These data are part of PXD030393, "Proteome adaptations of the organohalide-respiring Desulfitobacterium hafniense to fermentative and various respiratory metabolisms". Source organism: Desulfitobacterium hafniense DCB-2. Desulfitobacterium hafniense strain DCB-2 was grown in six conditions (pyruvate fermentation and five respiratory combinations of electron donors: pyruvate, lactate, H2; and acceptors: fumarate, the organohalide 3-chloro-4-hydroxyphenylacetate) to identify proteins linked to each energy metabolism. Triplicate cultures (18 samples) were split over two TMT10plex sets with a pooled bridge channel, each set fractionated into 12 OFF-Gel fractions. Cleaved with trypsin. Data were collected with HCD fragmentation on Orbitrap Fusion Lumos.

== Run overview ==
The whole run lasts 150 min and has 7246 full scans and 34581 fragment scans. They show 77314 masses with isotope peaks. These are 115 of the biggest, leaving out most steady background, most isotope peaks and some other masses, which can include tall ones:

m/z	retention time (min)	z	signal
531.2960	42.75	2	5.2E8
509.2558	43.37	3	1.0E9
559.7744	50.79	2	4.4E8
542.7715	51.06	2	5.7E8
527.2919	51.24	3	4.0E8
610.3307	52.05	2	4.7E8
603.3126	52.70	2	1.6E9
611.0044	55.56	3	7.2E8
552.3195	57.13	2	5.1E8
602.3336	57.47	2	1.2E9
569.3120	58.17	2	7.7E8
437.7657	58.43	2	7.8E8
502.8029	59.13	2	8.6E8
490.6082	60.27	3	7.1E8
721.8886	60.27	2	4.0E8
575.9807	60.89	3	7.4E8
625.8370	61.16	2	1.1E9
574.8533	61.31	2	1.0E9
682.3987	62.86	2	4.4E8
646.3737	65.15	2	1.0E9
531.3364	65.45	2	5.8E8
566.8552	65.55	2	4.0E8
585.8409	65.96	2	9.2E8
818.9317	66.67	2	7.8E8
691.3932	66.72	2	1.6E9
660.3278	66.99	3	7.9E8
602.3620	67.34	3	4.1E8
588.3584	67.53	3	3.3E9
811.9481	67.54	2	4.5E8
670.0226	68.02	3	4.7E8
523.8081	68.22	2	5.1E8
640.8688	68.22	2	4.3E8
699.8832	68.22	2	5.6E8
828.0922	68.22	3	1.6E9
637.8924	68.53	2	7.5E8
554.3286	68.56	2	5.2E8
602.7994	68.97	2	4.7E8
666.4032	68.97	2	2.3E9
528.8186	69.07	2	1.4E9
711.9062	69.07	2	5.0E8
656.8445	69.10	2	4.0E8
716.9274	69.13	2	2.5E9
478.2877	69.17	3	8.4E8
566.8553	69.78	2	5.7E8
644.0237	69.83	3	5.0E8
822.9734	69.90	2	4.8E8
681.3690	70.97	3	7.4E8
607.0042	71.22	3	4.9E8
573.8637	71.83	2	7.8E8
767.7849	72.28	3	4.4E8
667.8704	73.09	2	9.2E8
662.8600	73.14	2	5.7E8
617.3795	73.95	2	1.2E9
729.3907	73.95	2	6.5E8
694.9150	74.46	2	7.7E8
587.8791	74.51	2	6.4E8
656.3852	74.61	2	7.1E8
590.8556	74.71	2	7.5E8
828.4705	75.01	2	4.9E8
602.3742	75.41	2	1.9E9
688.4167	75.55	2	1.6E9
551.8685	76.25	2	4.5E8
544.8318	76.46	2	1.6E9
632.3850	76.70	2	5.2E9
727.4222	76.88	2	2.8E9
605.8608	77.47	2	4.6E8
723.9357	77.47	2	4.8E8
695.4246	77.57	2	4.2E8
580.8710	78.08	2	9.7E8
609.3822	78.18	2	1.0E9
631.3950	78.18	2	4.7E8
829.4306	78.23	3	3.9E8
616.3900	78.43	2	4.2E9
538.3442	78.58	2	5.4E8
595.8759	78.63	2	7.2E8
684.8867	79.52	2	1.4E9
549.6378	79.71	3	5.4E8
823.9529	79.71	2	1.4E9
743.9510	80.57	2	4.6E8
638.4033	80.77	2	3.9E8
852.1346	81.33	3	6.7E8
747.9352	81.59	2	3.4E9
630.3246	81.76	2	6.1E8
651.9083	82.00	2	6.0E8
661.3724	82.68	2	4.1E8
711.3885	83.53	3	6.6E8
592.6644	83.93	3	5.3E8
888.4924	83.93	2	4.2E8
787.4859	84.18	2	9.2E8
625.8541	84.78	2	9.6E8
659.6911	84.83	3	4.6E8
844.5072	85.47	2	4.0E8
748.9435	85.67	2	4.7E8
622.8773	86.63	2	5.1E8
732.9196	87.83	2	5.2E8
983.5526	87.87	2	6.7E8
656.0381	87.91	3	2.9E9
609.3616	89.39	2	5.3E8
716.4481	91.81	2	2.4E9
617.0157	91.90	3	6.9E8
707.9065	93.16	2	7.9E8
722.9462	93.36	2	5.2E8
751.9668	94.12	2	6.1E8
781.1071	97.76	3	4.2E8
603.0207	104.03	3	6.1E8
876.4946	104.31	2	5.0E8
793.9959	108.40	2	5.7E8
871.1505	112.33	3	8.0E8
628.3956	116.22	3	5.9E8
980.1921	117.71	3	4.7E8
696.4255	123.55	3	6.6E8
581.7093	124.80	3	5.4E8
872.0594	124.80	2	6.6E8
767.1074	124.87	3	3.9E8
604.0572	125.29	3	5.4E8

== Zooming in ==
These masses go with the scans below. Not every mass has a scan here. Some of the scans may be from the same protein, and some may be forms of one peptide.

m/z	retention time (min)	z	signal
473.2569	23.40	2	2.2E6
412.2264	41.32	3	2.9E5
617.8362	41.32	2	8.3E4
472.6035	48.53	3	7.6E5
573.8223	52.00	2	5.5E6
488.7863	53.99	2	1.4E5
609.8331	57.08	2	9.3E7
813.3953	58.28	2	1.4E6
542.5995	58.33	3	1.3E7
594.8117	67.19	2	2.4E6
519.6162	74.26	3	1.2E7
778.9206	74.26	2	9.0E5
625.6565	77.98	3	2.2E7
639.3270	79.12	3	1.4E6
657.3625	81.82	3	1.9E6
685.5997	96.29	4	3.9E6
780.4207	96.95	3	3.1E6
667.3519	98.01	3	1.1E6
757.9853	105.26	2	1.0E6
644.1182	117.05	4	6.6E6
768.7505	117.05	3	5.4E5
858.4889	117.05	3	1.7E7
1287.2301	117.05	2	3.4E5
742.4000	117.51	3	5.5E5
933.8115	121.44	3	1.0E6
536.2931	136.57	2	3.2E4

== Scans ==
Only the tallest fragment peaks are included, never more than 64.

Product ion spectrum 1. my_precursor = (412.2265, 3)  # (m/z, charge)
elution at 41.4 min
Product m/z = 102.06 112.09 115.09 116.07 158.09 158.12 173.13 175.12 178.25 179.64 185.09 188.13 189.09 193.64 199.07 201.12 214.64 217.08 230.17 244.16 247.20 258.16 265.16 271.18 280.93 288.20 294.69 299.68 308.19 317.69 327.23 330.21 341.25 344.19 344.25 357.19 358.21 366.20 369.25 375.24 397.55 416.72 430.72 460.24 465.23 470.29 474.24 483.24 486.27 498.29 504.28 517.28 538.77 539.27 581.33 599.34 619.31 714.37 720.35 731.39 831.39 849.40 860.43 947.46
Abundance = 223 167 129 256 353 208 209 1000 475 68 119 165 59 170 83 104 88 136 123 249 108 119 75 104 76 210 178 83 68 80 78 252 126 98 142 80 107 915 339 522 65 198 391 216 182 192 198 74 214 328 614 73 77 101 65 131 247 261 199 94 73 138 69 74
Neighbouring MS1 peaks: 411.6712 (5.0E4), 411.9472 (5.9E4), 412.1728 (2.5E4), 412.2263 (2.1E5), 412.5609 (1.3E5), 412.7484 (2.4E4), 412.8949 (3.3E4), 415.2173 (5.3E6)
Ions assigned:
175.12: y1
366.20: b4 2+
504.28: y4
375.24: y3
430.72: b5 2+
158.09: y1-NH3
498.29: b2-NH3
714.37: b4-NH3
619.31: y5
102.06: imm. E
486.27: y4-H2O
288.20: y2
173.13: SL-CO internal
720.35: y6
474.24: b6 2+
465.23: b6-H2O 2+
193.64: b1 2+
112.09: imm. R-NH3
849.40: y7
217.08: TD internal
599.34: b3-NH3
230.17: cleaved tag
258.16: b2 2+
358.21: y3-NH3
271.18: y2-NH3
201.12: SL internal
731.39: b4
299.68: b3-H2O 2+
199.07: TD-H2O internal
357.19: b4-H2O 2+
947.46: b6
831.39: y7-H2O
860.43: b5
189.09: TD-CO internal
Hits: {"[TMT6plex]-RETDESLR": 0.99}
Source protein: Transcriptional regulator, TetR family (Dhaf_3293, B8G2G1)

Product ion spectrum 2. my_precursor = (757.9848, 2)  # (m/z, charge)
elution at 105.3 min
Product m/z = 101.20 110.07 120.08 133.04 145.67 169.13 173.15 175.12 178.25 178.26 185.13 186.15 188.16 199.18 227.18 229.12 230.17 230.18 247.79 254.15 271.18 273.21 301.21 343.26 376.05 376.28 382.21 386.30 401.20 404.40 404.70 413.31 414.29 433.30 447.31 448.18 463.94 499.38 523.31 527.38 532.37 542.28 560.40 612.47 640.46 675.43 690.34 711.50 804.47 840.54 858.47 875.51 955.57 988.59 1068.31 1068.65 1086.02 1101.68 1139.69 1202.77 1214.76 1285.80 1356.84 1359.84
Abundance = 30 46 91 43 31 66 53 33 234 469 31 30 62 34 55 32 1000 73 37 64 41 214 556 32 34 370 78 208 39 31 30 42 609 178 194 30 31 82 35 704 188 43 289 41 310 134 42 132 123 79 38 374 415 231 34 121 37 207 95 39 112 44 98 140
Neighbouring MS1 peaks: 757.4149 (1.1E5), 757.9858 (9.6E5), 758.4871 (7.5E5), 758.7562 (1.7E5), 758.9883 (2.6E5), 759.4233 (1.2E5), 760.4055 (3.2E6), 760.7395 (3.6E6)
Ions assigned:
230.17: cleaved tag
527.38: b3
414.29: b2
301.21: b1
955.57: b7
875.51: y6
376.28: y1
640.46: b4
560.40: y3
988.59: y7
273.21: a1
386.30: a2
1101.68: y8
447.31: y2
675.43: y4
711.50: b5
804.47: y5
1068.65: b8
1214.76: y9
1139.69: b9
499.38: a3
840.54: b6
227.18: IL internal
612.47: a4
199.18: IL-CO internal
229.12: DL internal
185.13: IA internal
Hits: {"[TMT6plex]-AILIAEDLAK[TMT6plex]": 0.99}
Source protein: Cobalt transport protein (Dhaf_3887, B8FSB5)

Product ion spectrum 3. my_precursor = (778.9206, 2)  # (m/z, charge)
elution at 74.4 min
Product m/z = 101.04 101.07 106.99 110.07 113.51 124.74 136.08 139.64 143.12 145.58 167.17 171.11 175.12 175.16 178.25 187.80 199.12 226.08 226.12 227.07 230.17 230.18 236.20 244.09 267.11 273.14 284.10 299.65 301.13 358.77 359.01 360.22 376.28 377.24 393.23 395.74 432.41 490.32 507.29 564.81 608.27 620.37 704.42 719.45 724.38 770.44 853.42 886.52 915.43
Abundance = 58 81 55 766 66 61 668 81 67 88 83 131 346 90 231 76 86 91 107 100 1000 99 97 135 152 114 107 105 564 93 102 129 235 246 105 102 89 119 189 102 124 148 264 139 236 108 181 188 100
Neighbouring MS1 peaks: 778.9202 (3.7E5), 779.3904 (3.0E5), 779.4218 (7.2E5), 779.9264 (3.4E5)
Ions assigned:
230.17: cleaved tag
110.07: imm. H
175.12: y1
704.42: b4
377.24: b1
724.38: y6
853.42: y7
490.32: b2
Hits: {"[TMT6plex]-FIVDEPSVHER": 0.98}
Source protein: Phosphoenolpyruvate carboxykinase (ATP) (pckA, B8FZX0)

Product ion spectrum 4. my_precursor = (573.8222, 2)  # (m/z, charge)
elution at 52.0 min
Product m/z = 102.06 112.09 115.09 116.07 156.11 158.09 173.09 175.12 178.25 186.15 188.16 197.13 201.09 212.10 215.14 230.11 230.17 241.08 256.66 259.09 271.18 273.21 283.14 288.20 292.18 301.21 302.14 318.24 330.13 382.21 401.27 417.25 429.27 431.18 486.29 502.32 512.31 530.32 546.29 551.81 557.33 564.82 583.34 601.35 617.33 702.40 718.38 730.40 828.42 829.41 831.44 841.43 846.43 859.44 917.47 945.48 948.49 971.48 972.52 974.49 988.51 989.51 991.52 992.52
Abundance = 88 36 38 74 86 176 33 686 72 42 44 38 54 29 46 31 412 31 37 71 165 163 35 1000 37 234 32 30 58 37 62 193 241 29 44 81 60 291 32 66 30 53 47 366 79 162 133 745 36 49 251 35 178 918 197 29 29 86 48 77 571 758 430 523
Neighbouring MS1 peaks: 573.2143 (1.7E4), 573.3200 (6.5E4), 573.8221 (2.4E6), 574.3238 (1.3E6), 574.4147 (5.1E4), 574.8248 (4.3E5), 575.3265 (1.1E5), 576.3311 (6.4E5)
Ions assigned:
288.20: y2
859.44: b6
730.40: b5
175.12: y1
230.17: cleaved tag
601.35: b4
530.32: b3
831.44: a6
429.27: b2
301.21: b1
417.25: y3
846.43: y7
158.09: y1-NH3
271.18: y2-NH3
273.21: a1
702.40: a5
718.38: y6
102.06: imm. E
502.32: a3
617.33: y5
259.09: EE internal
401.27: a2
512.31: b3-H2O
330.13: AEE internal
201.09: AE internal
564.82: precursor-H2O 2+
829.41: y7-NH3
972.52: b7
583.34: b4-H2O
112.09: imm. R-NH3
828.42: y7-H2O
841.43: b6-H2O
173.09: TA internal
546.29: y4
302.14: TAE internal
241.08: EE-H2O internal
230.11: QT internal
431.18: TAEE internal
212.10: QT-H2O internal
Hits: {"[TMT6plex]-AQTAEEIR": 0.99}
Source protein: Phosphoenolpyruvate carboxykinase (ATP) (pckA, B8FZX0)

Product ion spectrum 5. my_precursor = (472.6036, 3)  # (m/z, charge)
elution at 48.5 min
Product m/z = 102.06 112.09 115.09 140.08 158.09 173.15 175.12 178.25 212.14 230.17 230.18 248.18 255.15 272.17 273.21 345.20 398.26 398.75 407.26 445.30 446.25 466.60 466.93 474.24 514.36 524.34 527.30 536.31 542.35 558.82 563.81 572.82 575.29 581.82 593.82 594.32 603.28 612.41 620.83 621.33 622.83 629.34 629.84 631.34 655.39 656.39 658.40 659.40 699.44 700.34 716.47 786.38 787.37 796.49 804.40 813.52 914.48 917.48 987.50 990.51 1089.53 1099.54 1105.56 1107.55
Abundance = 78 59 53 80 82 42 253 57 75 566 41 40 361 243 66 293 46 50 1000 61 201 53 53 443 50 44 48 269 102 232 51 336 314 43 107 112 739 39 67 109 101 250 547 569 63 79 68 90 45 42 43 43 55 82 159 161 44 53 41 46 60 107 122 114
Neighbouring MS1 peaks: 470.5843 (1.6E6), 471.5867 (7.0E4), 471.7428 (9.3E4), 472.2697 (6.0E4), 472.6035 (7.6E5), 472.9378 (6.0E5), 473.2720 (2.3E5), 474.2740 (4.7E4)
Ions assigned:
407.26: y5 2+
603.28: b3
230.17: cleaved tag
474.24: b2
255.15: y2-NH3
572.82: b6 2+
575.29: a3
345.20: b1
536.31: y7 2+
175.12: y1
272.17: y2
446.25: a2
813.52: y5
542.35: PSK[TMT6plex] internal
158.09: y1-NH3
796.49: y5-NH3
102.06: imm. E
445.30: SK[TMT6plex] internal
112.09: imm. R-NH3
787.37: b5
466.93: precursor-H2O 3+ iso1
466.60: precursor-H2O 3+
563.81: b6-H2O 2+
398.75: y5-NH3 2+
527.30: y7-H2O 2+
398.26: y5-H2O 2+
699.44: y4-NH3
524.34: PSK[TMT6plex]-H2O internal
716.47: y4
700.34: b4
612.41: y3-NH3
Hits: {"[TMT6plex]-DEEPSK[TMT6plex]PR": 0.99}
Source protein: Stage 0 sporulation protein A homolog (Dhaf_1561, B8FP86)

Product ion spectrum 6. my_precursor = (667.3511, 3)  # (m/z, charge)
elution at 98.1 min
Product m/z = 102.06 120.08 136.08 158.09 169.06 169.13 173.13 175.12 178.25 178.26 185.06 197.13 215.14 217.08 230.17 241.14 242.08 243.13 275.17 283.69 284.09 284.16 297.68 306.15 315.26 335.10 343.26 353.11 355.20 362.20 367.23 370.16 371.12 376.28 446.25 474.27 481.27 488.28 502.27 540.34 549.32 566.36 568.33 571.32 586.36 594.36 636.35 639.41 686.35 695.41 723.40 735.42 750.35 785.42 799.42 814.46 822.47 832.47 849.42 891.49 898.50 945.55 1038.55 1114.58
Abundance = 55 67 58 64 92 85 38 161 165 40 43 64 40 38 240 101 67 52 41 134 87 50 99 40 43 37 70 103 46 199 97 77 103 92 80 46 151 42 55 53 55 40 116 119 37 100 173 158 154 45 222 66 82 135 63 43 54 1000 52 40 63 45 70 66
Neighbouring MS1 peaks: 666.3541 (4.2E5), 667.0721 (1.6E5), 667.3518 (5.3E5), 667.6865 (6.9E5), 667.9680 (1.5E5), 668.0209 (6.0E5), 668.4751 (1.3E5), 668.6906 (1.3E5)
Ions assigned:
230.17: cleaved tag
723.40: b4
362.20: b4 2+
175.12: y1
686.35: y6-CH4SO
481.27: b2
785.42: y7-CH4SO
571.32: y5-CH4SO
241.14: b2 2+
594.36: b3
297.68: b3 2+
367.23: b1
750.35: y6
446.25: b6-H2O 2+
1038.55: b7
1114.58: y10-CH4SO
158.09: y1-NH3
898.50: y8-CH4SO
102.06: imm. E
822.47: b5
849.42: y7
695.41: a4
488.28: y4
566.36: a3
891.49: b6-H2O
Hits: {"[TMT6plex]-HNLEVSELVDM[Oxidation]ALER": 0.99}
Source protein: Phosphoenolpyruvate carboxykinase (ATP) (pckA, B8FZX0)

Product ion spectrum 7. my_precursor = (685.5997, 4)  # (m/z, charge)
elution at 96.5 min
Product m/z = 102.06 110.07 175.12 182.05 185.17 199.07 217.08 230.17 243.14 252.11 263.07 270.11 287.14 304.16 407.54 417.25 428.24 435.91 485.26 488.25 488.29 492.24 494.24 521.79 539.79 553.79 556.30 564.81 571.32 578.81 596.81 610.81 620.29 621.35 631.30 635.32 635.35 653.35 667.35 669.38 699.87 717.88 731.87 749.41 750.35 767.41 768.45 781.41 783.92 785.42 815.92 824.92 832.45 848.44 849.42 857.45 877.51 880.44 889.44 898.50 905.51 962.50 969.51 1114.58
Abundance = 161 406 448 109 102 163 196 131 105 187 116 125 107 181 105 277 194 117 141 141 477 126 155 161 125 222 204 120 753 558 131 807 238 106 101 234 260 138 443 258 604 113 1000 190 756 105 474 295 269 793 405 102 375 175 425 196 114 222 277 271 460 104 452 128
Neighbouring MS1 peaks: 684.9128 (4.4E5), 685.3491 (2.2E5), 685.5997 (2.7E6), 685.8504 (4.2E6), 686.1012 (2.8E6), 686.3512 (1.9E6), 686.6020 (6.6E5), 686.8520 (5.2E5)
Compared with scan 6, the neutral mass is about 739.34 Da heavier. Shared peaks include scan 6's y1, y4, y6 and y7. Moved by the same mass, divided by the ion's charge: that scan's b2 2+ to 610.81 (b8 2+ here), b3 2+ to 667.35 (b9 2+ here), b4 2+ to 731.87 (b10 2+ here).
Ions assigned:
731.87: b10 2+
610.81: b8 2+
785.42: y7-CH4SO
750.35: y6
571.32: y5-CH4SO
488.29: y4
768.45: b5-CH4SO
905.51: b6-CH4SO
969.51: b6
175.12: y1
667.35: b9 2+
849.42: y7
110.07: imm. H
815.92: b12-H2O 2+
832.45: b5
781.41: b11 2+
889.44: b13 2+
417.25: y3
898.50: y8-CH4SO
669.38: b4-CH4SO
620.29: b3
635.32: y5
553.79: b7 2+
880.44: b13-H2O 2+
556.30: b3-CH4SO
217.08: SE internal
428.24: b2-CH4SO
252.11: HN internal
304.16: y2
199.07: SE-H2O internal
102.06: imm. E
494.24: HNLE internal
485.26: b6 2+
488.25: b10 3+
230.17: cleaved tag
1114.58: y10-CH4SO
492.24: b2
263.07: DM[Oxidation] internal
287.14: y2-NH3
407.54: b8 3+
243.14: LE internal
962.50: y8
824.92: b12 2+
Hits: {"[TMT6plex]-M[Oxidation]DQIVHHNLEVSELVDM[Oxidation]ALER": 0.99}
Source protein: Phosphoenolpyruvate carboxykinase (ATP) (pckA, B8FZX0)

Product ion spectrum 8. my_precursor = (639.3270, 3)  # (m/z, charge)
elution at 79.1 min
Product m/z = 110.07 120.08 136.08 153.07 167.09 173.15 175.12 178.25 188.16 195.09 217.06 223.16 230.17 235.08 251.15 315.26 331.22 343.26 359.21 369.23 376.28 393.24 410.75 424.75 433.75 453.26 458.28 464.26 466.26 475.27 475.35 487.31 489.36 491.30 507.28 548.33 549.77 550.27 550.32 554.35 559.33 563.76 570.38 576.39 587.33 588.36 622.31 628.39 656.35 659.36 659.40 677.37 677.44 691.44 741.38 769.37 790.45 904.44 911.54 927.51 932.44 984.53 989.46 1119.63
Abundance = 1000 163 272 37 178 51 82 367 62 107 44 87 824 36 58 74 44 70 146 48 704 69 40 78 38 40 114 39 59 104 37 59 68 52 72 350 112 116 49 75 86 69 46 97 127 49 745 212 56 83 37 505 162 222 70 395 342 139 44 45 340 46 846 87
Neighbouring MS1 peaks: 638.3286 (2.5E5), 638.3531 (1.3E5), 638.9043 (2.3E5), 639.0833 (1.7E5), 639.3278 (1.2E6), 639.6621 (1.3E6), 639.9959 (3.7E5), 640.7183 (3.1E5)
Ions assigned:
110.07: imm. H
989.46: b6
230.17: cleaved tag
622.31: b3
376.28: y1
677.37: y4
769.37: b4
548.33: y3
790.45: y5
932.44: b5
136.08: imm. Y
167.09: GH-CO internal
120.08: imm. F
904.44: a5
195.09: GH internal
223.16: HL-CO internal
659.36: y4-H2O
507.28: b2
741.38: a4
563.76: b7 2+
393.24: b1
251.15: HL internal
491.30: y2
984.53: y7
927.51: y6
464.26: y6 2+
Hits: {"[TMT6plex]-YNDFYGHLEGDK[TMT6plex]": 0.99}
Source protein: Stage 0 sporulation protein A homolog (Dhaf_1561, B8FP86)

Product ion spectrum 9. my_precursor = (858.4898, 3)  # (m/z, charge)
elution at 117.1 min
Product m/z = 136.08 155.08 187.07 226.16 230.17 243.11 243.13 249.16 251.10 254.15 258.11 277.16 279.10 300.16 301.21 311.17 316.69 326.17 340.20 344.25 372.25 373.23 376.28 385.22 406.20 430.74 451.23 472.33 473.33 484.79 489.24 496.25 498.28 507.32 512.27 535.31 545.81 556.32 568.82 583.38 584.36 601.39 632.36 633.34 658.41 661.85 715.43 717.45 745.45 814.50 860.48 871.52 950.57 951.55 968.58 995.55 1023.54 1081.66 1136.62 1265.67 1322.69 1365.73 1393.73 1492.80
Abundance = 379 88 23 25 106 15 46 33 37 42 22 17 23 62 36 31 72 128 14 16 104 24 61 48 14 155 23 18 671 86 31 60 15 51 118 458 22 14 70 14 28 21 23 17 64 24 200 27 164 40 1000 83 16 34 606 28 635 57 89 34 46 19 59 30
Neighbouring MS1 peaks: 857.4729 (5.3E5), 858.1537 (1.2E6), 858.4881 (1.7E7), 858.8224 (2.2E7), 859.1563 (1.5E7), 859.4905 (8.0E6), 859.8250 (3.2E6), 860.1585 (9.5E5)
Ions assigned:
860.48: b6
473.33: y2
1023.54: b7
968.58: y8
535.31: b3
136.08: imm. Y
715.43: y5
745.45: b5
326.17: PID internal
230.17: cleaved tag
372.25: b2
1136.62: b8
155.08: PG internal
484.79: y8 2+
871.52: y7
658.41: y4
300.16: IEG internal
376.28: y1
496.25: PGVGGQ internal
1393.73: b11
1081.66: y9
507.32: a3
243.13: IE internal
1322.69: b10
254.15: PGV internal
814.50: y6
251.10: DY-CO internal
301.21: b1
1265.67: b9
951.55: y8-NH3
249.16: YI-CO internal
489.24: YPID internal
311.17: PGVG internal
1492.80: b12
995.55: a7
584.36: y3-NH3
717.45: a5
632.36: b4
279.10: DY internal
187.07: EG internal
258.11: EGA internal
601.39: y3
1365.73: a11
277.16: YI internal
344.25: a2
243.11: GGQ internal
583.38: y3-H2O
406.20: YIE internal
Hits: {"[TMT6plex]-AAYPIDYIEGAVIPGVGGQPK[TMT6plex]": 0.99}
Source protein: Phosphoenolpyruvate carboxykinase (ATP) (pckA, B8FZX0)

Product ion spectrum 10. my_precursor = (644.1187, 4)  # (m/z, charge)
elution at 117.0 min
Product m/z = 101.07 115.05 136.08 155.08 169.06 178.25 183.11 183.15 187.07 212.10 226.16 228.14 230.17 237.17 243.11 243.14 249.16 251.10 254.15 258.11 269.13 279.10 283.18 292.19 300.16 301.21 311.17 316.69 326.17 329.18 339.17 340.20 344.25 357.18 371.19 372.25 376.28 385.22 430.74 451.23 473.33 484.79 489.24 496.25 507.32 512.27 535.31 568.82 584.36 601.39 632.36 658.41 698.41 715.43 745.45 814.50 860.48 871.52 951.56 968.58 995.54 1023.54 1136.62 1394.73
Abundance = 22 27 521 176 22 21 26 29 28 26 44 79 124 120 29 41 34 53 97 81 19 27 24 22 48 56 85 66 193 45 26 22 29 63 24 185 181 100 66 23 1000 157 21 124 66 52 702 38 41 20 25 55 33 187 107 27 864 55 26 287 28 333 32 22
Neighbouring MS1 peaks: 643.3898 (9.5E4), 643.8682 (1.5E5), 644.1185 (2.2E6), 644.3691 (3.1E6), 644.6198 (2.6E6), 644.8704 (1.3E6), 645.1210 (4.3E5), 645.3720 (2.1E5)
The same neutral mass as scan 9, at another charge and at about the same time. Shared peaks include that scan's y2, y3, y4, y5, y6, y7, y8 and y8 2+.
Ions assigned:
473.33: y2
860.48: b6
535.31: b3
136.08: imm. Y
1023.54: b7
968.58: y8
326.17: PID internal
715.43: y5
372.25: b2
376.28: y1
155.08: PG internal
484.79: y8 2+
496.25: PGVGGQ internal
230.17: cleaved tag
237.17: y2 2+
745.45: b5
254.15: PGV internal
311.17: PGVG internal
258.11: EGA internal
228.14: GAV internal
507.32: a3
357.18: EGAV internal
301.21: b1
658.41: y4
871.52: y7
251.10: DY-CO internal
300.16: IEG internal
584.36: y3-NH3
243.14: IE internal
698.41: y5-NH3
1136.62: b8
243.11: GGQ internal
344.25: a2
995.54: a7
187.07: EG internal
115.05: GG internal
814.50: y6
279.10: DY internal
951.56: y8-NH3
632.36: b4
371.19: IEGA internal
101.07: imm. Q
169.06: EG-H2O internal
489.24: YPID internal
601.39: y3
Hits: {"[TMT6plex]-AAYPIDYIEGAVIPGVGGQPK[TMT6plex]": 0.99}
Source protein: Phosphoenolpyruvate carboxykinase (ATP) (pckA, B8FZX0)

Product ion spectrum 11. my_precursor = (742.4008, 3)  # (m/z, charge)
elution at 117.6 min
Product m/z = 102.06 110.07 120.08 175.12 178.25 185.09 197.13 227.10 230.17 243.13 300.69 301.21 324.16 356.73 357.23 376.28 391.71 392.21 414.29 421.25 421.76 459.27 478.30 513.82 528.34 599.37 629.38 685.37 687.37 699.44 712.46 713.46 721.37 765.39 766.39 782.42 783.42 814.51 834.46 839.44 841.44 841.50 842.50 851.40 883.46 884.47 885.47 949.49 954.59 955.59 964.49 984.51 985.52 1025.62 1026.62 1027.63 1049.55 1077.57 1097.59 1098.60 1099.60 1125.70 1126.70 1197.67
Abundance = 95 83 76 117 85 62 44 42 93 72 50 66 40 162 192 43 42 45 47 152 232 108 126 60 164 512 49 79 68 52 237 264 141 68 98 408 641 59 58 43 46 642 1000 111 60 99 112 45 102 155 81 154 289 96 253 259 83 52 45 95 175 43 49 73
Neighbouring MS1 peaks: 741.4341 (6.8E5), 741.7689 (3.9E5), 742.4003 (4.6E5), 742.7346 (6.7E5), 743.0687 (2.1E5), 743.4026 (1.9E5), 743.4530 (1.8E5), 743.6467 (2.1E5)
Ions assigned:
721.37: b4
175.12: y1
851.40: y8
102.06: imm. E
230.17: cleaved tag
1049.55: b7
964.49: y9
120.08: imm. F
834.46: b5
1077.57: y10
Hits: {"[TMT6plex]-FQSEISQVILFSAANEGR": 0.80}
Source protein: Cobalt transport protein (Dhaf_3887, B8FSB5), if the peptide is right
Looks chimeric with: [TMT6plex]-ALNALELAVLTTPPEQGVR, charge 3, m/z 741.10; its peaks: b2 414.29, y4 459.27, b3 528.34, b4 599.37, y6 685.37, b5 712.46, y7 782.42, b6 841.50, y8 883.46, b7 954.59, y9 984.51, b8 1025.62, y10 1097.59

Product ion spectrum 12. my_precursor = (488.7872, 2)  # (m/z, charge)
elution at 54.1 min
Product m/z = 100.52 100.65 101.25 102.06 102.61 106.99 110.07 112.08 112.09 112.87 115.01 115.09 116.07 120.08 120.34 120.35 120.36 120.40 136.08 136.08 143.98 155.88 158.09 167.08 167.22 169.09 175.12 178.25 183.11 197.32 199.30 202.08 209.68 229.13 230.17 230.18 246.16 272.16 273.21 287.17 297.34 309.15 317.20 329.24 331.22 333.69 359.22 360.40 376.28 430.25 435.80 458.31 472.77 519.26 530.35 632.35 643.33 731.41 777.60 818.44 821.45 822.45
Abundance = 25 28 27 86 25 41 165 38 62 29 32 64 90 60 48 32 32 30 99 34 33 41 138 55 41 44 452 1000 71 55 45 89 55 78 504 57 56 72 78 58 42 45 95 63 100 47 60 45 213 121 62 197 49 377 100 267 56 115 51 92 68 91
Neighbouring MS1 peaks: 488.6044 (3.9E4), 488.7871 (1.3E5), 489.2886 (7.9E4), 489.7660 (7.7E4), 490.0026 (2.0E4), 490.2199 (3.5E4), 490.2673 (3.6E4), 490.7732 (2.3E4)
Ions assigned:
230.17: cleaved tag
175.12: y1
519.26: b3
632.35: b4
458.31: y4
158.09: y1-NH3
731.41: b5
317.20: b1
229.13: y2-NH3
112.09: imm. R-NH3
287.17: y5 2+
246.16: y2
Hits: {"[TMT6plex]-SSDLVAR": 0.95}
Source protein: Stage 0 sporulation protein A homolog (Dhaf_1561, B8FP86)

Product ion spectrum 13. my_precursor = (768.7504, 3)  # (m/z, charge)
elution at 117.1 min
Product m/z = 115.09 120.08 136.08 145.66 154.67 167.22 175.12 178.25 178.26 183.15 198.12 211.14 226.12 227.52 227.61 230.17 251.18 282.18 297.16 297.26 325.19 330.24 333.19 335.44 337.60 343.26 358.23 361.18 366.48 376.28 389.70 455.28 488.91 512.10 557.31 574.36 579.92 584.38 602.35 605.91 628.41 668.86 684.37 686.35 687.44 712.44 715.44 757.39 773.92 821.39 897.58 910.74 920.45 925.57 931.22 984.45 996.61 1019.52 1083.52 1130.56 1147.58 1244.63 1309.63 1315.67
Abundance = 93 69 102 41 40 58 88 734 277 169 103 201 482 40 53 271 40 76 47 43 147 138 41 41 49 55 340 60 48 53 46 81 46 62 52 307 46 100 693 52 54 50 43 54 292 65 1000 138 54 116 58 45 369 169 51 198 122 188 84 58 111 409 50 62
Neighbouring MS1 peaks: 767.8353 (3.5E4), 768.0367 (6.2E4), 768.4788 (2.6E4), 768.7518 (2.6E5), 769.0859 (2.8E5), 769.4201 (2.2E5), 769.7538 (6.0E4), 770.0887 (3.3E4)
Ions assigned:
715.44: b5
602.35: b4
1244.63: y11-CH4SO
920.45: y8-CH4SO
358.23: b2
574.36: a4
687.44: a5
230.17: cleaved tag
984.45: y8
1019.52: y9-CH4SO
925.57: b7
325.19: PQV internal
757.39: y7-CH4SO
330.24: a2
996.61: b8
821.39: y7
1147.58: y10-CH4SO
136.08: imm. Y
175.12: y1
1083.52: y9
455.28: b3
282.18: PLA internal
120.08: imm. F
1315.67: y12-CH4SO
361.18: y3
897.58: a7
686.35: y6-CH4SO
557.31: y5-CH4SO
297.16: APQ internal
Hits: {"[TMT6plex]-GAPFLPLAPQVYAEM[Oxidation]LGER": 0.99}
Source protein: Phosphoenolpyruvate carboxykinase (ATP) (pckA, B8FZX0)

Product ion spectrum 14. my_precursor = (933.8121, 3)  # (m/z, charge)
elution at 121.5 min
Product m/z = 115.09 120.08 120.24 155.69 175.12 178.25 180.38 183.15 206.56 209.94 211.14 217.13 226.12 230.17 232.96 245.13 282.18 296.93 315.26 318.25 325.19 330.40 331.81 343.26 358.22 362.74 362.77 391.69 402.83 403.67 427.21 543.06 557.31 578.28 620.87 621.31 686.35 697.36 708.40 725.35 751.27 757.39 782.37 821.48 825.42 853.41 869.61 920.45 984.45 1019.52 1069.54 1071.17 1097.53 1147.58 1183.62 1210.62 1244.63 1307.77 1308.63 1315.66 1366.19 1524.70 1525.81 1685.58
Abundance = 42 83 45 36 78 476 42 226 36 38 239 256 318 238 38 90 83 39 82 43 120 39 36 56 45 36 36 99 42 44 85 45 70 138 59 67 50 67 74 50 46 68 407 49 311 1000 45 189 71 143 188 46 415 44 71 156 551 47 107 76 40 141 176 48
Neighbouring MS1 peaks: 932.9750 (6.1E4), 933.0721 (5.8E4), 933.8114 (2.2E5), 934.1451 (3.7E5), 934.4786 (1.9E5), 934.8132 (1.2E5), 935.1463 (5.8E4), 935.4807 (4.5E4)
Compared with scan 13, the neutral mass is about 495.19 Da heavier. Recurring here: that scan's y1 and y8. Shifted by that mass: scan 13's b2 to 853.41 (b6 here), b4 to 1097.53 (b8 here), b5 to 1210.62 (b9 here).
Ions assigned:
853.41: b6
1244.63: y11-CH4SO
1097.53: b8
782.37: b5
226.12: GAP internal
825.42: a6
230.17: cleaved tag
920.45: y8-CH4SO
1069.54: a8
1525.81: y14-CH4SO
1210.62: b9
1019.52: y9-CH4SO
578.28: b3
325.19: PQV internal
1308.63: y11
120.08: imm. F
282.18: PLA internal
175.12: y1
1315.66: y12-CH4SO
984.45: y8
557.31: y5-CH4SO
757.39: y7-CH4SO
697.36: a4
621.31: y5
686.35: y6-CH4SO
725.35: b4
358.22: PFL internal
1147.58: y10-CH4SO
Hits: {"[TMT6plex]-STC[Carbamidomethyl]FGAPFLPLAPQVYAEM[Oxidation]LGER": 0.90}
Source protein: Phosphoenolpyruvate carboxykinase (ATP) (pckA, B8FZX0)

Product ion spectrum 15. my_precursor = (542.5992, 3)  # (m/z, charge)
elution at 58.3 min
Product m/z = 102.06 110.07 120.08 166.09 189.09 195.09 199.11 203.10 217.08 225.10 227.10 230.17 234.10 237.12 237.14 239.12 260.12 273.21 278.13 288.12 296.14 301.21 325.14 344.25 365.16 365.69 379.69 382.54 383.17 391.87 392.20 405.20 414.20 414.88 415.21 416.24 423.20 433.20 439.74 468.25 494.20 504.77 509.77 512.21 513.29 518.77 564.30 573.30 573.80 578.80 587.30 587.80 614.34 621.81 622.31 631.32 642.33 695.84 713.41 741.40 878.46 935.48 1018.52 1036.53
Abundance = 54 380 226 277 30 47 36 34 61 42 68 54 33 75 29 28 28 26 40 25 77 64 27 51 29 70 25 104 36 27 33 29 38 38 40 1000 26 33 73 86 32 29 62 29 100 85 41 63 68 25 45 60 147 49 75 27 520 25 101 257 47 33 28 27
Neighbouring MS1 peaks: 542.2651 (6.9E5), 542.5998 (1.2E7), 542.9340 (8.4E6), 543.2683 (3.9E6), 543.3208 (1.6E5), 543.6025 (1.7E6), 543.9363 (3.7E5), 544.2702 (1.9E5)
Ions assigned:
416.24: b2
642.33: b4
110.07: imm. H
166.09: y1
741.40: b5
120.08: imm. F
614.34: a4
713.41: a5
513.29: b3
468.25: b7 2+
518.77: b8 2+
296.14: HGT internal
237.12: y2
622.31: b10-H2O 2+ iso1
439.74: b6 2+
227.10: PE internal
301.21: b1
509.77: b8-H2O 2+
217.08: SE internal
587.80: b9 2+ iso1
230.17: cleaved tag
102.06: imm. E
621.81: b10-H2O 2+
195.09: HG internal
878.46: b6
587.30: b9 2+
225.10: HS internal
278.13: HGT-H2O internal
199.11: PE-CO internal
383.17: GTHS internal
935.48: b7
433.20: HGTH internal
189.09: SE-CO internal
237.14: VH internal
1018.52: b8-H2O
239.12: TH internal
1036.53: b8
423.20: EVHG internal
273.21: a1
288.12: SEA internal
Hits: {"[TMT6plex]-ADPEVHGTHSEAF": 0.99}
Source protein: Phosphoenolpyruvate carboxykinase (ATP) (pckA, B8FZX0)

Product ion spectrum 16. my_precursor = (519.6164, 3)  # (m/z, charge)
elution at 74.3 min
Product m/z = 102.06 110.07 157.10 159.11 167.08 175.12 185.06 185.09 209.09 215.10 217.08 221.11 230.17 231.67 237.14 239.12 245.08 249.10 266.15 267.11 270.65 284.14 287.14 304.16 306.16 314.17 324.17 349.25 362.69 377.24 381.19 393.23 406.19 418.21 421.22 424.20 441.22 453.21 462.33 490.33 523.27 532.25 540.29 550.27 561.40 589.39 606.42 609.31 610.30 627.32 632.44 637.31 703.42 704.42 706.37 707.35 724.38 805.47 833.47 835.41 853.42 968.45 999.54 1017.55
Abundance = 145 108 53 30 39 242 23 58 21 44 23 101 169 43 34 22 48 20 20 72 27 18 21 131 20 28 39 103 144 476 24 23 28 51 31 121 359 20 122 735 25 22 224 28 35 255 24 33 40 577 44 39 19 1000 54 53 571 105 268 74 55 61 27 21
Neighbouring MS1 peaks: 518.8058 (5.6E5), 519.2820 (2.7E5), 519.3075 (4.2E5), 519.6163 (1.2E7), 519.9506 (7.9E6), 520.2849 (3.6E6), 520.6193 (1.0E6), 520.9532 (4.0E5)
Same neutral mass as scan 3, in a different charge state and at about the same time. The peaks in common include scan 3's b1, b2, b4, y1, y6 and y7.
Ions assigned:
704.42: b4
490.33: b2
627.32: y5
724.38: y6
377.24: b1
441.22: y3
833.47: b5
589.39: b3
175.12: y1
540.29: y4
230.17: cleaved tag
102.06: imm. E
362.69: y6 2+
304.16: y2
462.33: a2
424.20: y3-NH3
110.07: imm. H
805.47: a5
349.25: a1
221.11: y3 2+
835.41: y7-H2O
267.11: HE internal
968.45: y8
185.09: PS internal
853.42: y7
706.37: y6-H2O
157.10: PS-CO internal
707.35: y6-NH3
418.21: y7-H2O 2+
245.08: DE internal
215.10: VD internal
610.30: y5-NH3
167.08: PS-H2O internal
324.17: SVH internal
561.40: a3
237.14: VH internal
609.31: y5-H2O
421.22: PSVH internal
314.17: y5 2+
550.27: PSVHE internal
999.54: b7-H2O
270.65: y4 2+
523.27: y4-NH3
217.08: DE-CO internal
239.12: HE-CO internal
287.14: y2-NH3
1017.55: b7
453.21: SVHE internal
249.10: HE-H2O internal
306.16: SVH-H2O internal
Hits: {"[TMT6plex]-FIVDEPSVHER": 0.99}
Source protein: Phosphoenolpyruvate carboxykinase (ATP) (pckA, B8FZX0)

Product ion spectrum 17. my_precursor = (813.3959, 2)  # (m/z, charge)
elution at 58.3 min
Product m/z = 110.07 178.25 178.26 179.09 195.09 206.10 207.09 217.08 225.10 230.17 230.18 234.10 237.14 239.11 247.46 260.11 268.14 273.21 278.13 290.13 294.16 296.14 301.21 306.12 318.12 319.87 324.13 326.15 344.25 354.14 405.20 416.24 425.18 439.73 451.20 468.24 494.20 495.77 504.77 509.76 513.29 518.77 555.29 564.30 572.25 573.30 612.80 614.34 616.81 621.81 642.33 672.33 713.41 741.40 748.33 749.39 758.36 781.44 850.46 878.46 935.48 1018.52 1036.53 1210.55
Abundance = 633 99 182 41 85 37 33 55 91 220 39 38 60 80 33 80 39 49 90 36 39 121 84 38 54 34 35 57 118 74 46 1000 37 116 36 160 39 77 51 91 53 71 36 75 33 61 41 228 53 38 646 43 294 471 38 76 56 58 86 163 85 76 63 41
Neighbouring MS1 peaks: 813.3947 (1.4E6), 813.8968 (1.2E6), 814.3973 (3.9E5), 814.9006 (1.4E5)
The same neutral mass as scan 15, at another charge and at about the same time. The peaks in common include scan 15's b4, b5, b6, b6 2+, b7, b7 2+, b8 and b8 2+.
Ions assigned:
416.24: b2
642.33: b4
110.07: imm. H
741.40: b5
713.41: a5
614.34: a4
230.17: cleaved tag
878.46: b6
468.24: b7 2+
296.14: HGT internal
439.73: b6 2+
225.10: HS internal
509.76: b8-H2O 2+
278.13: HGT-H2O internal
850.46: a6
935.48: b7
195.09: HG internal
301.21: b1
239.11: TH internal
1018.52: b8-H2O
354.14: HSE internal
518.77: b8 2+
1036.53: b8
237.14: VH internal
326.15: THS internal
217.08: SE internal
513.29: b3
273.21: a1
1210.55: y11
294.16: VHG internal
621.81: b10-H2O 2+
748.33: y7
425.18: HSEA internal
572.25: y5-H2O
207.09: HS-H2O internal
Hits: {"[TMT6plex]-ADPEVHGTHSEAF": 0.99}
Source protein: Phosphoenolpyruvate carboxykinase (ATP) (pckA, B8FZX0)

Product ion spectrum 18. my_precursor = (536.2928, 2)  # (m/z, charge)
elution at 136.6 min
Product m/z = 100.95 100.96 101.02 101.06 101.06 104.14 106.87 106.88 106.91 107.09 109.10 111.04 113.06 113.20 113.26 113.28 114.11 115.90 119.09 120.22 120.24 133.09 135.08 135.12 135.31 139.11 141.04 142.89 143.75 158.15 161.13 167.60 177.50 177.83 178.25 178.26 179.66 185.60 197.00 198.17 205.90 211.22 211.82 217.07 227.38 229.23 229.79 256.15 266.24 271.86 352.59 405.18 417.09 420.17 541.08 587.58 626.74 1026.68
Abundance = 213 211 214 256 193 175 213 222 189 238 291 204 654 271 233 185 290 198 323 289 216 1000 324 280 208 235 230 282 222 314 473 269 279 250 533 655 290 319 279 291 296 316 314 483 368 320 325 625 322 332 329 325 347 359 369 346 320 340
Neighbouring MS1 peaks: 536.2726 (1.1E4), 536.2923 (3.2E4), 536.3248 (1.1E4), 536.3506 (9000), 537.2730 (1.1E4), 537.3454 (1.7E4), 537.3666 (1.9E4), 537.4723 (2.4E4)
Ions assigned: none
Hits: unidentified

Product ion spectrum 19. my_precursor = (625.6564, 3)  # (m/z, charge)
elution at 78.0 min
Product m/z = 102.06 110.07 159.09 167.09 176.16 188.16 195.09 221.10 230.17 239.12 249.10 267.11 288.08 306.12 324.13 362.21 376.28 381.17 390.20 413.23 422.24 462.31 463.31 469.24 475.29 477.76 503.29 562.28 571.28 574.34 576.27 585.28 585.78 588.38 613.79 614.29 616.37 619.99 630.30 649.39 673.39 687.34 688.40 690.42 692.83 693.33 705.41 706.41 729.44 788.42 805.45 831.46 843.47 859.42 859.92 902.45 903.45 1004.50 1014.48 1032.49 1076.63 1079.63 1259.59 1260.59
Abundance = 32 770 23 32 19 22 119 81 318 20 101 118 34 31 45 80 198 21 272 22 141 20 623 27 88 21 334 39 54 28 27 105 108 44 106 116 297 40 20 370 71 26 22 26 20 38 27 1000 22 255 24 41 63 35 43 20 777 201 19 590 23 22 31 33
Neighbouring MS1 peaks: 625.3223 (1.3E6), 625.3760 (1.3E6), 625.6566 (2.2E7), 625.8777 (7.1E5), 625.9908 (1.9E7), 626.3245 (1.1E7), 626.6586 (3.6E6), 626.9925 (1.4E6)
Ions assigned:
706.41: y4
903.45: b6
110.07: imm. H
463.31: y2
1032.49: b7
649.39: y3
503.29: b2
230.17: cleaved tag
616.37: b3
390.20: b1
788.42: b5
1004.50: a7
376.28: y1
422.24: y5 2+
195.09: HG internal
267.11: EH internal
614.29: b9 2+ iso1
585.78: b8 2+ iso1
613.79: b9 2+
585.28: b8 2+
249.10: EH-H2O internal
475.29: a2
362.21: a1
673.39: b4
843.47: y5
324.13: EHG internal
588.38: a3
288.08: GDD internal
1260.59: y9 iso1
102.06: imm. E
167.09: HG-CO internal
1259.59: y9
306.12: EHG-H2O internal
576.27: b8-H2O 2+
159.09: imm. W
688.40: y4-H2O
413.23: y5-H2O 2+
477.76: y6-H2O 2+
381.17: HGW internal
239.12: EH-CO internal
630.30: y9 2+
1014.48: b7-H2O
Hits: {"[TMT6plex]-C[Carbamidomethyl]LIGDDEHGWSK[TMT6plex]": 0.99}
Source protein: Phosphoenolpyruvate carboxykinase (ATP) (pckA, B8FZX0)

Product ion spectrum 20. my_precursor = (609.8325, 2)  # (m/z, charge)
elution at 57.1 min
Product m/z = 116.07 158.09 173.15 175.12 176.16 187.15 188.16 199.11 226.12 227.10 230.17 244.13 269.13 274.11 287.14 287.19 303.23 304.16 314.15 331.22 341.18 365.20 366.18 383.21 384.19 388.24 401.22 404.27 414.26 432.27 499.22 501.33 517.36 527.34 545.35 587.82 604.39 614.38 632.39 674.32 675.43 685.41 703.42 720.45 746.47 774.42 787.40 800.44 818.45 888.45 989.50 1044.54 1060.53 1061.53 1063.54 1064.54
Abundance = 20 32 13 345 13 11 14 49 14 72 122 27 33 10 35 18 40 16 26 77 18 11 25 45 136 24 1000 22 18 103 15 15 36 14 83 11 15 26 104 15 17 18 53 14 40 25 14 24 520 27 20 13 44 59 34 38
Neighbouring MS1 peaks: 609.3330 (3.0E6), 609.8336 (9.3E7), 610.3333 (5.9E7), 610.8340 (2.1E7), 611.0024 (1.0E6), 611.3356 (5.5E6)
Ions assigned:
401.22: y3
818.45: b6
175.12: y1
384.19: y3-NH3
230.17: cleaved tag
632.39: b4
432.27: b2
545.35: b3
331.22: b1
227.10: PE internal
703.42: b5
199.11: PE-CO internal
383.21: y3-H2O
303.23: a1
517.36: a3
287.14: y2-NH3
158.09: y1-NH3
888.45: y8
614.38: b4-H2O
800.44: b6-H2O
404.27: a2
685.41: b5-H2O
414.26: b2-H2O
675.43: a5
304.16: y2
674.32: y6
604.39: a4
499.22: y4-NH3
527.34: b3-H2O
787.40: y7
1044.54: b8
274.11: SAD internal
Hits: {"[TMT6plex]-TTLSADPER": 0.99}
Source protein: Phosphoenolpyruvate carboxykinase (ATP) (pckA, B8FZX0)

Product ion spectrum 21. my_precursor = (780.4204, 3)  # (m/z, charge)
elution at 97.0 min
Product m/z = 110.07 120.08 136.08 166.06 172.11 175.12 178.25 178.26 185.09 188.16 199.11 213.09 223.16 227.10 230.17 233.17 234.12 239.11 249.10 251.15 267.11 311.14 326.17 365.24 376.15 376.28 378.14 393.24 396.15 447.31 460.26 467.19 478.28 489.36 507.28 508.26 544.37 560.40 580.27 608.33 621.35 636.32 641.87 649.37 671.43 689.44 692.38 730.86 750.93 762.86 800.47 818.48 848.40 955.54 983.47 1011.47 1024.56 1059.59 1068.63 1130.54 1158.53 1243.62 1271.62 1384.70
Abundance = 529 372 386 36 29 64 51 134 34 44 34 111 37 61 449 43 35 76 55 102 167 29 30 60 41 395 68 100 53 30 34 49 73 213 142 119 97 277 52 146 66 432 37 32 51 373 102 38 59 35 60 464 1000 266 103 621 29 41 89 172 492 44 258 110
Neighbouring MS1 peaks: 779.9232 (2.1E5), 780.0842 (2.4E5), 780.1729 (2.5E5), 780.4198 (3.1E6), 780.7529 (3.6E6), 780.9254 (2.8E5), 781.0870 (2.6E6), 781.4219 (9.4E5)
Ions assigned:
848.40: b5
1011.47: b6
110.07: imm. H
1158.53: b7
818.48: y5
230.17: cleaved tag
636.32: b3
376.28: y1
136.08: imm. Y
689.44: y4
120.08: imm. F
560.40: y3
955.54: y6
1271.62: b8
489.36: y2
1130.54: a7
267.11: HE internal
608.33: a3
507.28: b2
213.09: PD internal
1384.70: b9
983.47: a6
251.15: LH internal
393.24: b1
1068.63: y7
239.11: HE-CO internal
478.28: y6 2+
378.14: HEE-H2O internal
227.10: EP internal
365.24: a1
800.47: y5-H2O
249.10: HE-H2O internal
396.15: HEE internal
671.43: y4-H2O
467.19: HEEA internal
1243.62: a8
376.15: PDY internal
223.16: LH-CO internal
199.11: EP-CO internal
185.09: PD-CO internal
311.14: YF internal
Hits: {"[TMT6plex]-YNEPDYFLLHEEALK[TMT6plex]": 0.99}
Source protein: Prevent-host-death family protein (Dhaf_1929, B8FR54)

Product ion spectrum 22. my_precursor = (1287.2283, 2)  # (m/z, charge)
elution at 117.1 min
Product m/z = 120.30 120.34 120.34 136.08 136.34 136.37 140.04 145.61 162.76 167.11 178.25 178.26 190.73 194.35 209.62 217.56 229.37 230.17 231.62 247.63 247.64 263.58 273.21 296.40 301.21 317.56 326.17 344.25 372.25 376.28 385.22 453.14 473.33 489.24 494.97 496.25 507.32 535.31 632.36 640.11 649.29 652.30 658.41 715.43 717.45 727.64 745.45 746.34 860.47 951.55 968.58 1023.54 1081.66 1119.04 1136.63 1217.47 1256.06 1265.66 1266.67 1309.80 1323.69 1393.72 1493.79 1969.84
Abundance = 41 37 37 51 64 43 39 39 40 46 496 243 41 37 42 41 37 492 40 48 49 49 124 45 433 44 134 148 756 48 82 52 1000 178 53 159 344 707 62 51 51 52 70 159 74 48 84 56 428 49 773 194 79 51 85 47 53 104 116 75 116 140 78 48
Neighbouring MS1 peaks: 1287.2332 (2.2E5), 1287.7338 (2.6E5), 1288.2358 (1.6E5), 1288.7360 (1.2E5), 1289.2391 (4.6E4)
Same neutral mass as scan 10, in a different charge state and at about the same time. The peaks in common include scan 10's b6, b7, b8, y1, y2, y4, y5 and y8.
Ions assigned:
473.33: y2
968.58: y8
372.25: b2
535.31: b3
230.17: cleaved tag
301.21: b1
860.47: b6
507.32: a3
1023.54: b7
489.24: YPID internal
496.25: PGVGGQ internal
715.43: y5
344.25: a2
1393.72: b11
326.17: PID internal
273.21: a1
1266.67: b9 iso1
1265.66: b9
1136.63: b8
745.45: b5
1081.66: y9
717.45: a5
658.41: y4
632.36: b4
136.08: imm. Y
951.55: y8-NH3
376.28: y1
Hits: {"[TMT6plex]-AAYPIDYIEGAVIPGVGGQPK[TMT6plex]": 0.99}
Source protein: Phosphoenolpyruvate carboxykinase (ATP) (pckA, B8FZX0)

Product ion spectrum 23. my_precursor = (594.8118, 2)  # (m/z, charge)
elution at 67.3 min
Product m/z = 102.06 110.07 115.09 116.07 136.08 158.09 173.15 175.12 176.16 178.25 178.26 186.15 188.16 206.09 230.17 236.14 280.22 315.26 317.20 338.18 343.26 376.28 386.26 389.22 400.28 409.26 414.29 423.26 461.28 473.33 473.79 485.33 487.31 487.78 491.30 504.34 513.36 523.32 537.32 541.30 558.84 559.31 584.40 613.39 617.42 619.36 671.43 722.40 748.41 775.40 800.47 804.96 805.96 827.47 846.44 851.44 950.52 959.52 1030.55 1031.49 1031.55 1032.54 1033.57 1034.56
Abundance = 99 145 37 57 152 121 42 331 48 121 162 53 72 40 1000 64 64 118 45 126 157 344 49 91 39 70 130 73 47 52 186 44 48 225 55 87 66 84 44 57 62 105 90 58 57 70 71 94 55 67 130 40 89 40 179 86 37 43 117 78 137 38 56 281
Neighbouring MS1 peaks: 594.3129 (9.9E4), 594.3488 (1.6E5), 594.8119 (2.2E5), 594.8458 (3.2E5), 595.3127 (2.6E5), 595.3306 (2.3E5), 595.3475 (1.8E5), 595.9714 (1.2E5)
Ions assigned:
230.17: cleaved tag
175.12: y1
343.26: b1
136.08: imm. Y
338.18: y2
158.09: y1-NH3
315.26: a1
102.06: imm. E
722.40: b4
851.44: b5
Hits: {"[TMT6plex]-ISYEEYR": 0.90}
Source protein: Prevent-host-death family protein (Dhaf_1929, B8FR54)

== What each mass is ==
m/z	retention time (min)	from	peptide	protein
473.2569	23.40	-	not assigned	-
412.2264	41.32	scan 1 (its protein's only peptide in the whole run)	[TMT6plex]-RETDESLR	Transcriptional regulator, TetR family (B8G2G1) (rests on one peptide)
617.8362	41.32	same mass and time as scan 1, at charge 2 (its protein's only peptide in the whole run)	[TMT6plex]-RETDESLR	Transcriptional regulator, TetR family (B8G2G1) (rests on one peptide)
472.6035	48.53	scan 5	[TMT6plex]-DEEPSK[TMT6plex]PR	Stage 0 sporulation protein A homolog (B8FP86)
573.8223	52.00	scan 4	[TMT6plex]-AQTAEEIR	pckA
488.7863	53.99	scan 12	[TMT6plex]-SSDLVAR	Stage 0 sporulation protein A homolog (B8FP86)
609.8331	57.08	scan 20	[TMT6plex]-TTLSADPER	pckA
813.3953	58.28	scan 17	[TMT6plex]-ADPEVHGTHSEAF	pckA
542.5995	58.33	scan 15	[TMT6plex]-ADPEVHGTHSEAF	pckA
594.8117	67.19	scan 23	[TMT6plex]-ISYEEYR	Prevent-host-death family protein (B8FR54)
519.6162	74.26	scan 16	[TMT6plex]-FIVDEPSVHER	pckA
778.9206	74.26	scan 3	[TMT6plex]-FIVDEPSVHER	pckA
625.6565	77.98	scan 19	[TMT6plex]-C[Carbamidomethyl]LIGDDEHGWSK[TMT6plex]	pckA
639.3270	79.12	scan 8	[TMT6plex]-YNDFYGHLEGDK[TMT6plex]	Stage 0 sporulation protein A homolog (B8FP86)
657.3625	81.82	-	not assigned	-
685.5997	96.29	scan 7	[TMT6plex]-M[Oxidation]DQIVHHNLEVSELVDM[Oxidation]ALER	pckA
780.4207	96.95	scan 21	[TMT6plex]-YNEPDYFLLHEEALK[TMT6plex]	Prevent-host-death family protein (B8FR54)
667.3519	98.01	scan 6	[TMT6plex]-HNLEVSELVDM[Oxidation]ALER	pckA
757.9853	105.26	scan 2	[TMT6plex]-AILIAEDLAK[TMT6plex]	Cobalt transport protein (B8FSB5)
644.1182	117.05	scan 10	[TMT6plex]-AAYPIDYIEGAVIPGVGGQPK[TMT6plex]	pckA
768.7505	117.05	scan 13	[TMT6plex]-GAPFLPLAPQVYAEM[Oxidation]LGER	pckA
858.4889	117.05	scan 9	[TMT6plex]-AAYPIDYIEGAVIPGVGGQPK[TMT6plex]	pckA
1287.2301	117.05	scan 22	[TMT6plex]-AAYPIDYIEGAVIPGVGGQPK[TMT6plex]	pckA
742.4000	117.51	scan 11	[TMT6plex]-FQSEISQVILFSAANEGR (uncertain)	Cobalt transport protein (B8FSB5), if the peptide is right
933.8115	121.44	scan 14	[TMT6plex]-STC[Carbamidomethyl]FGAPFLPLAPQVYAEM[Oxidation]LGER	pckA
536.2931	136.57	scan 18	not assigned	-

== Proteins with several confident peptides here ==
- Scans 3, 4, 6, 7, 9, 10, 13, 14, 15, 16, 17, 19, 20 and 22: 10 peptides of Phosphoenolpyruvate carboxykinase (ATP) (pckA, B8FZX0). These scans cover residues 1-21, 48-58, 149-161, 226-246, 306-326, 377-399 and 500-507 of its 513 residues.
- Scans 5, 8 and 12: 3 peptides of Stage 0 sporulation protein A homolog (Dhaf_1561, B8FP86). These scans cover residues 154-161, 335-346 and 362-368 of its 455 residues.
- Scans 21 and 23: 2 peptides of Prevent-host-death family protein (Dhaf_1929, B8FR54). These scans cover residues 39-53 and 60-66 of its 251 residues.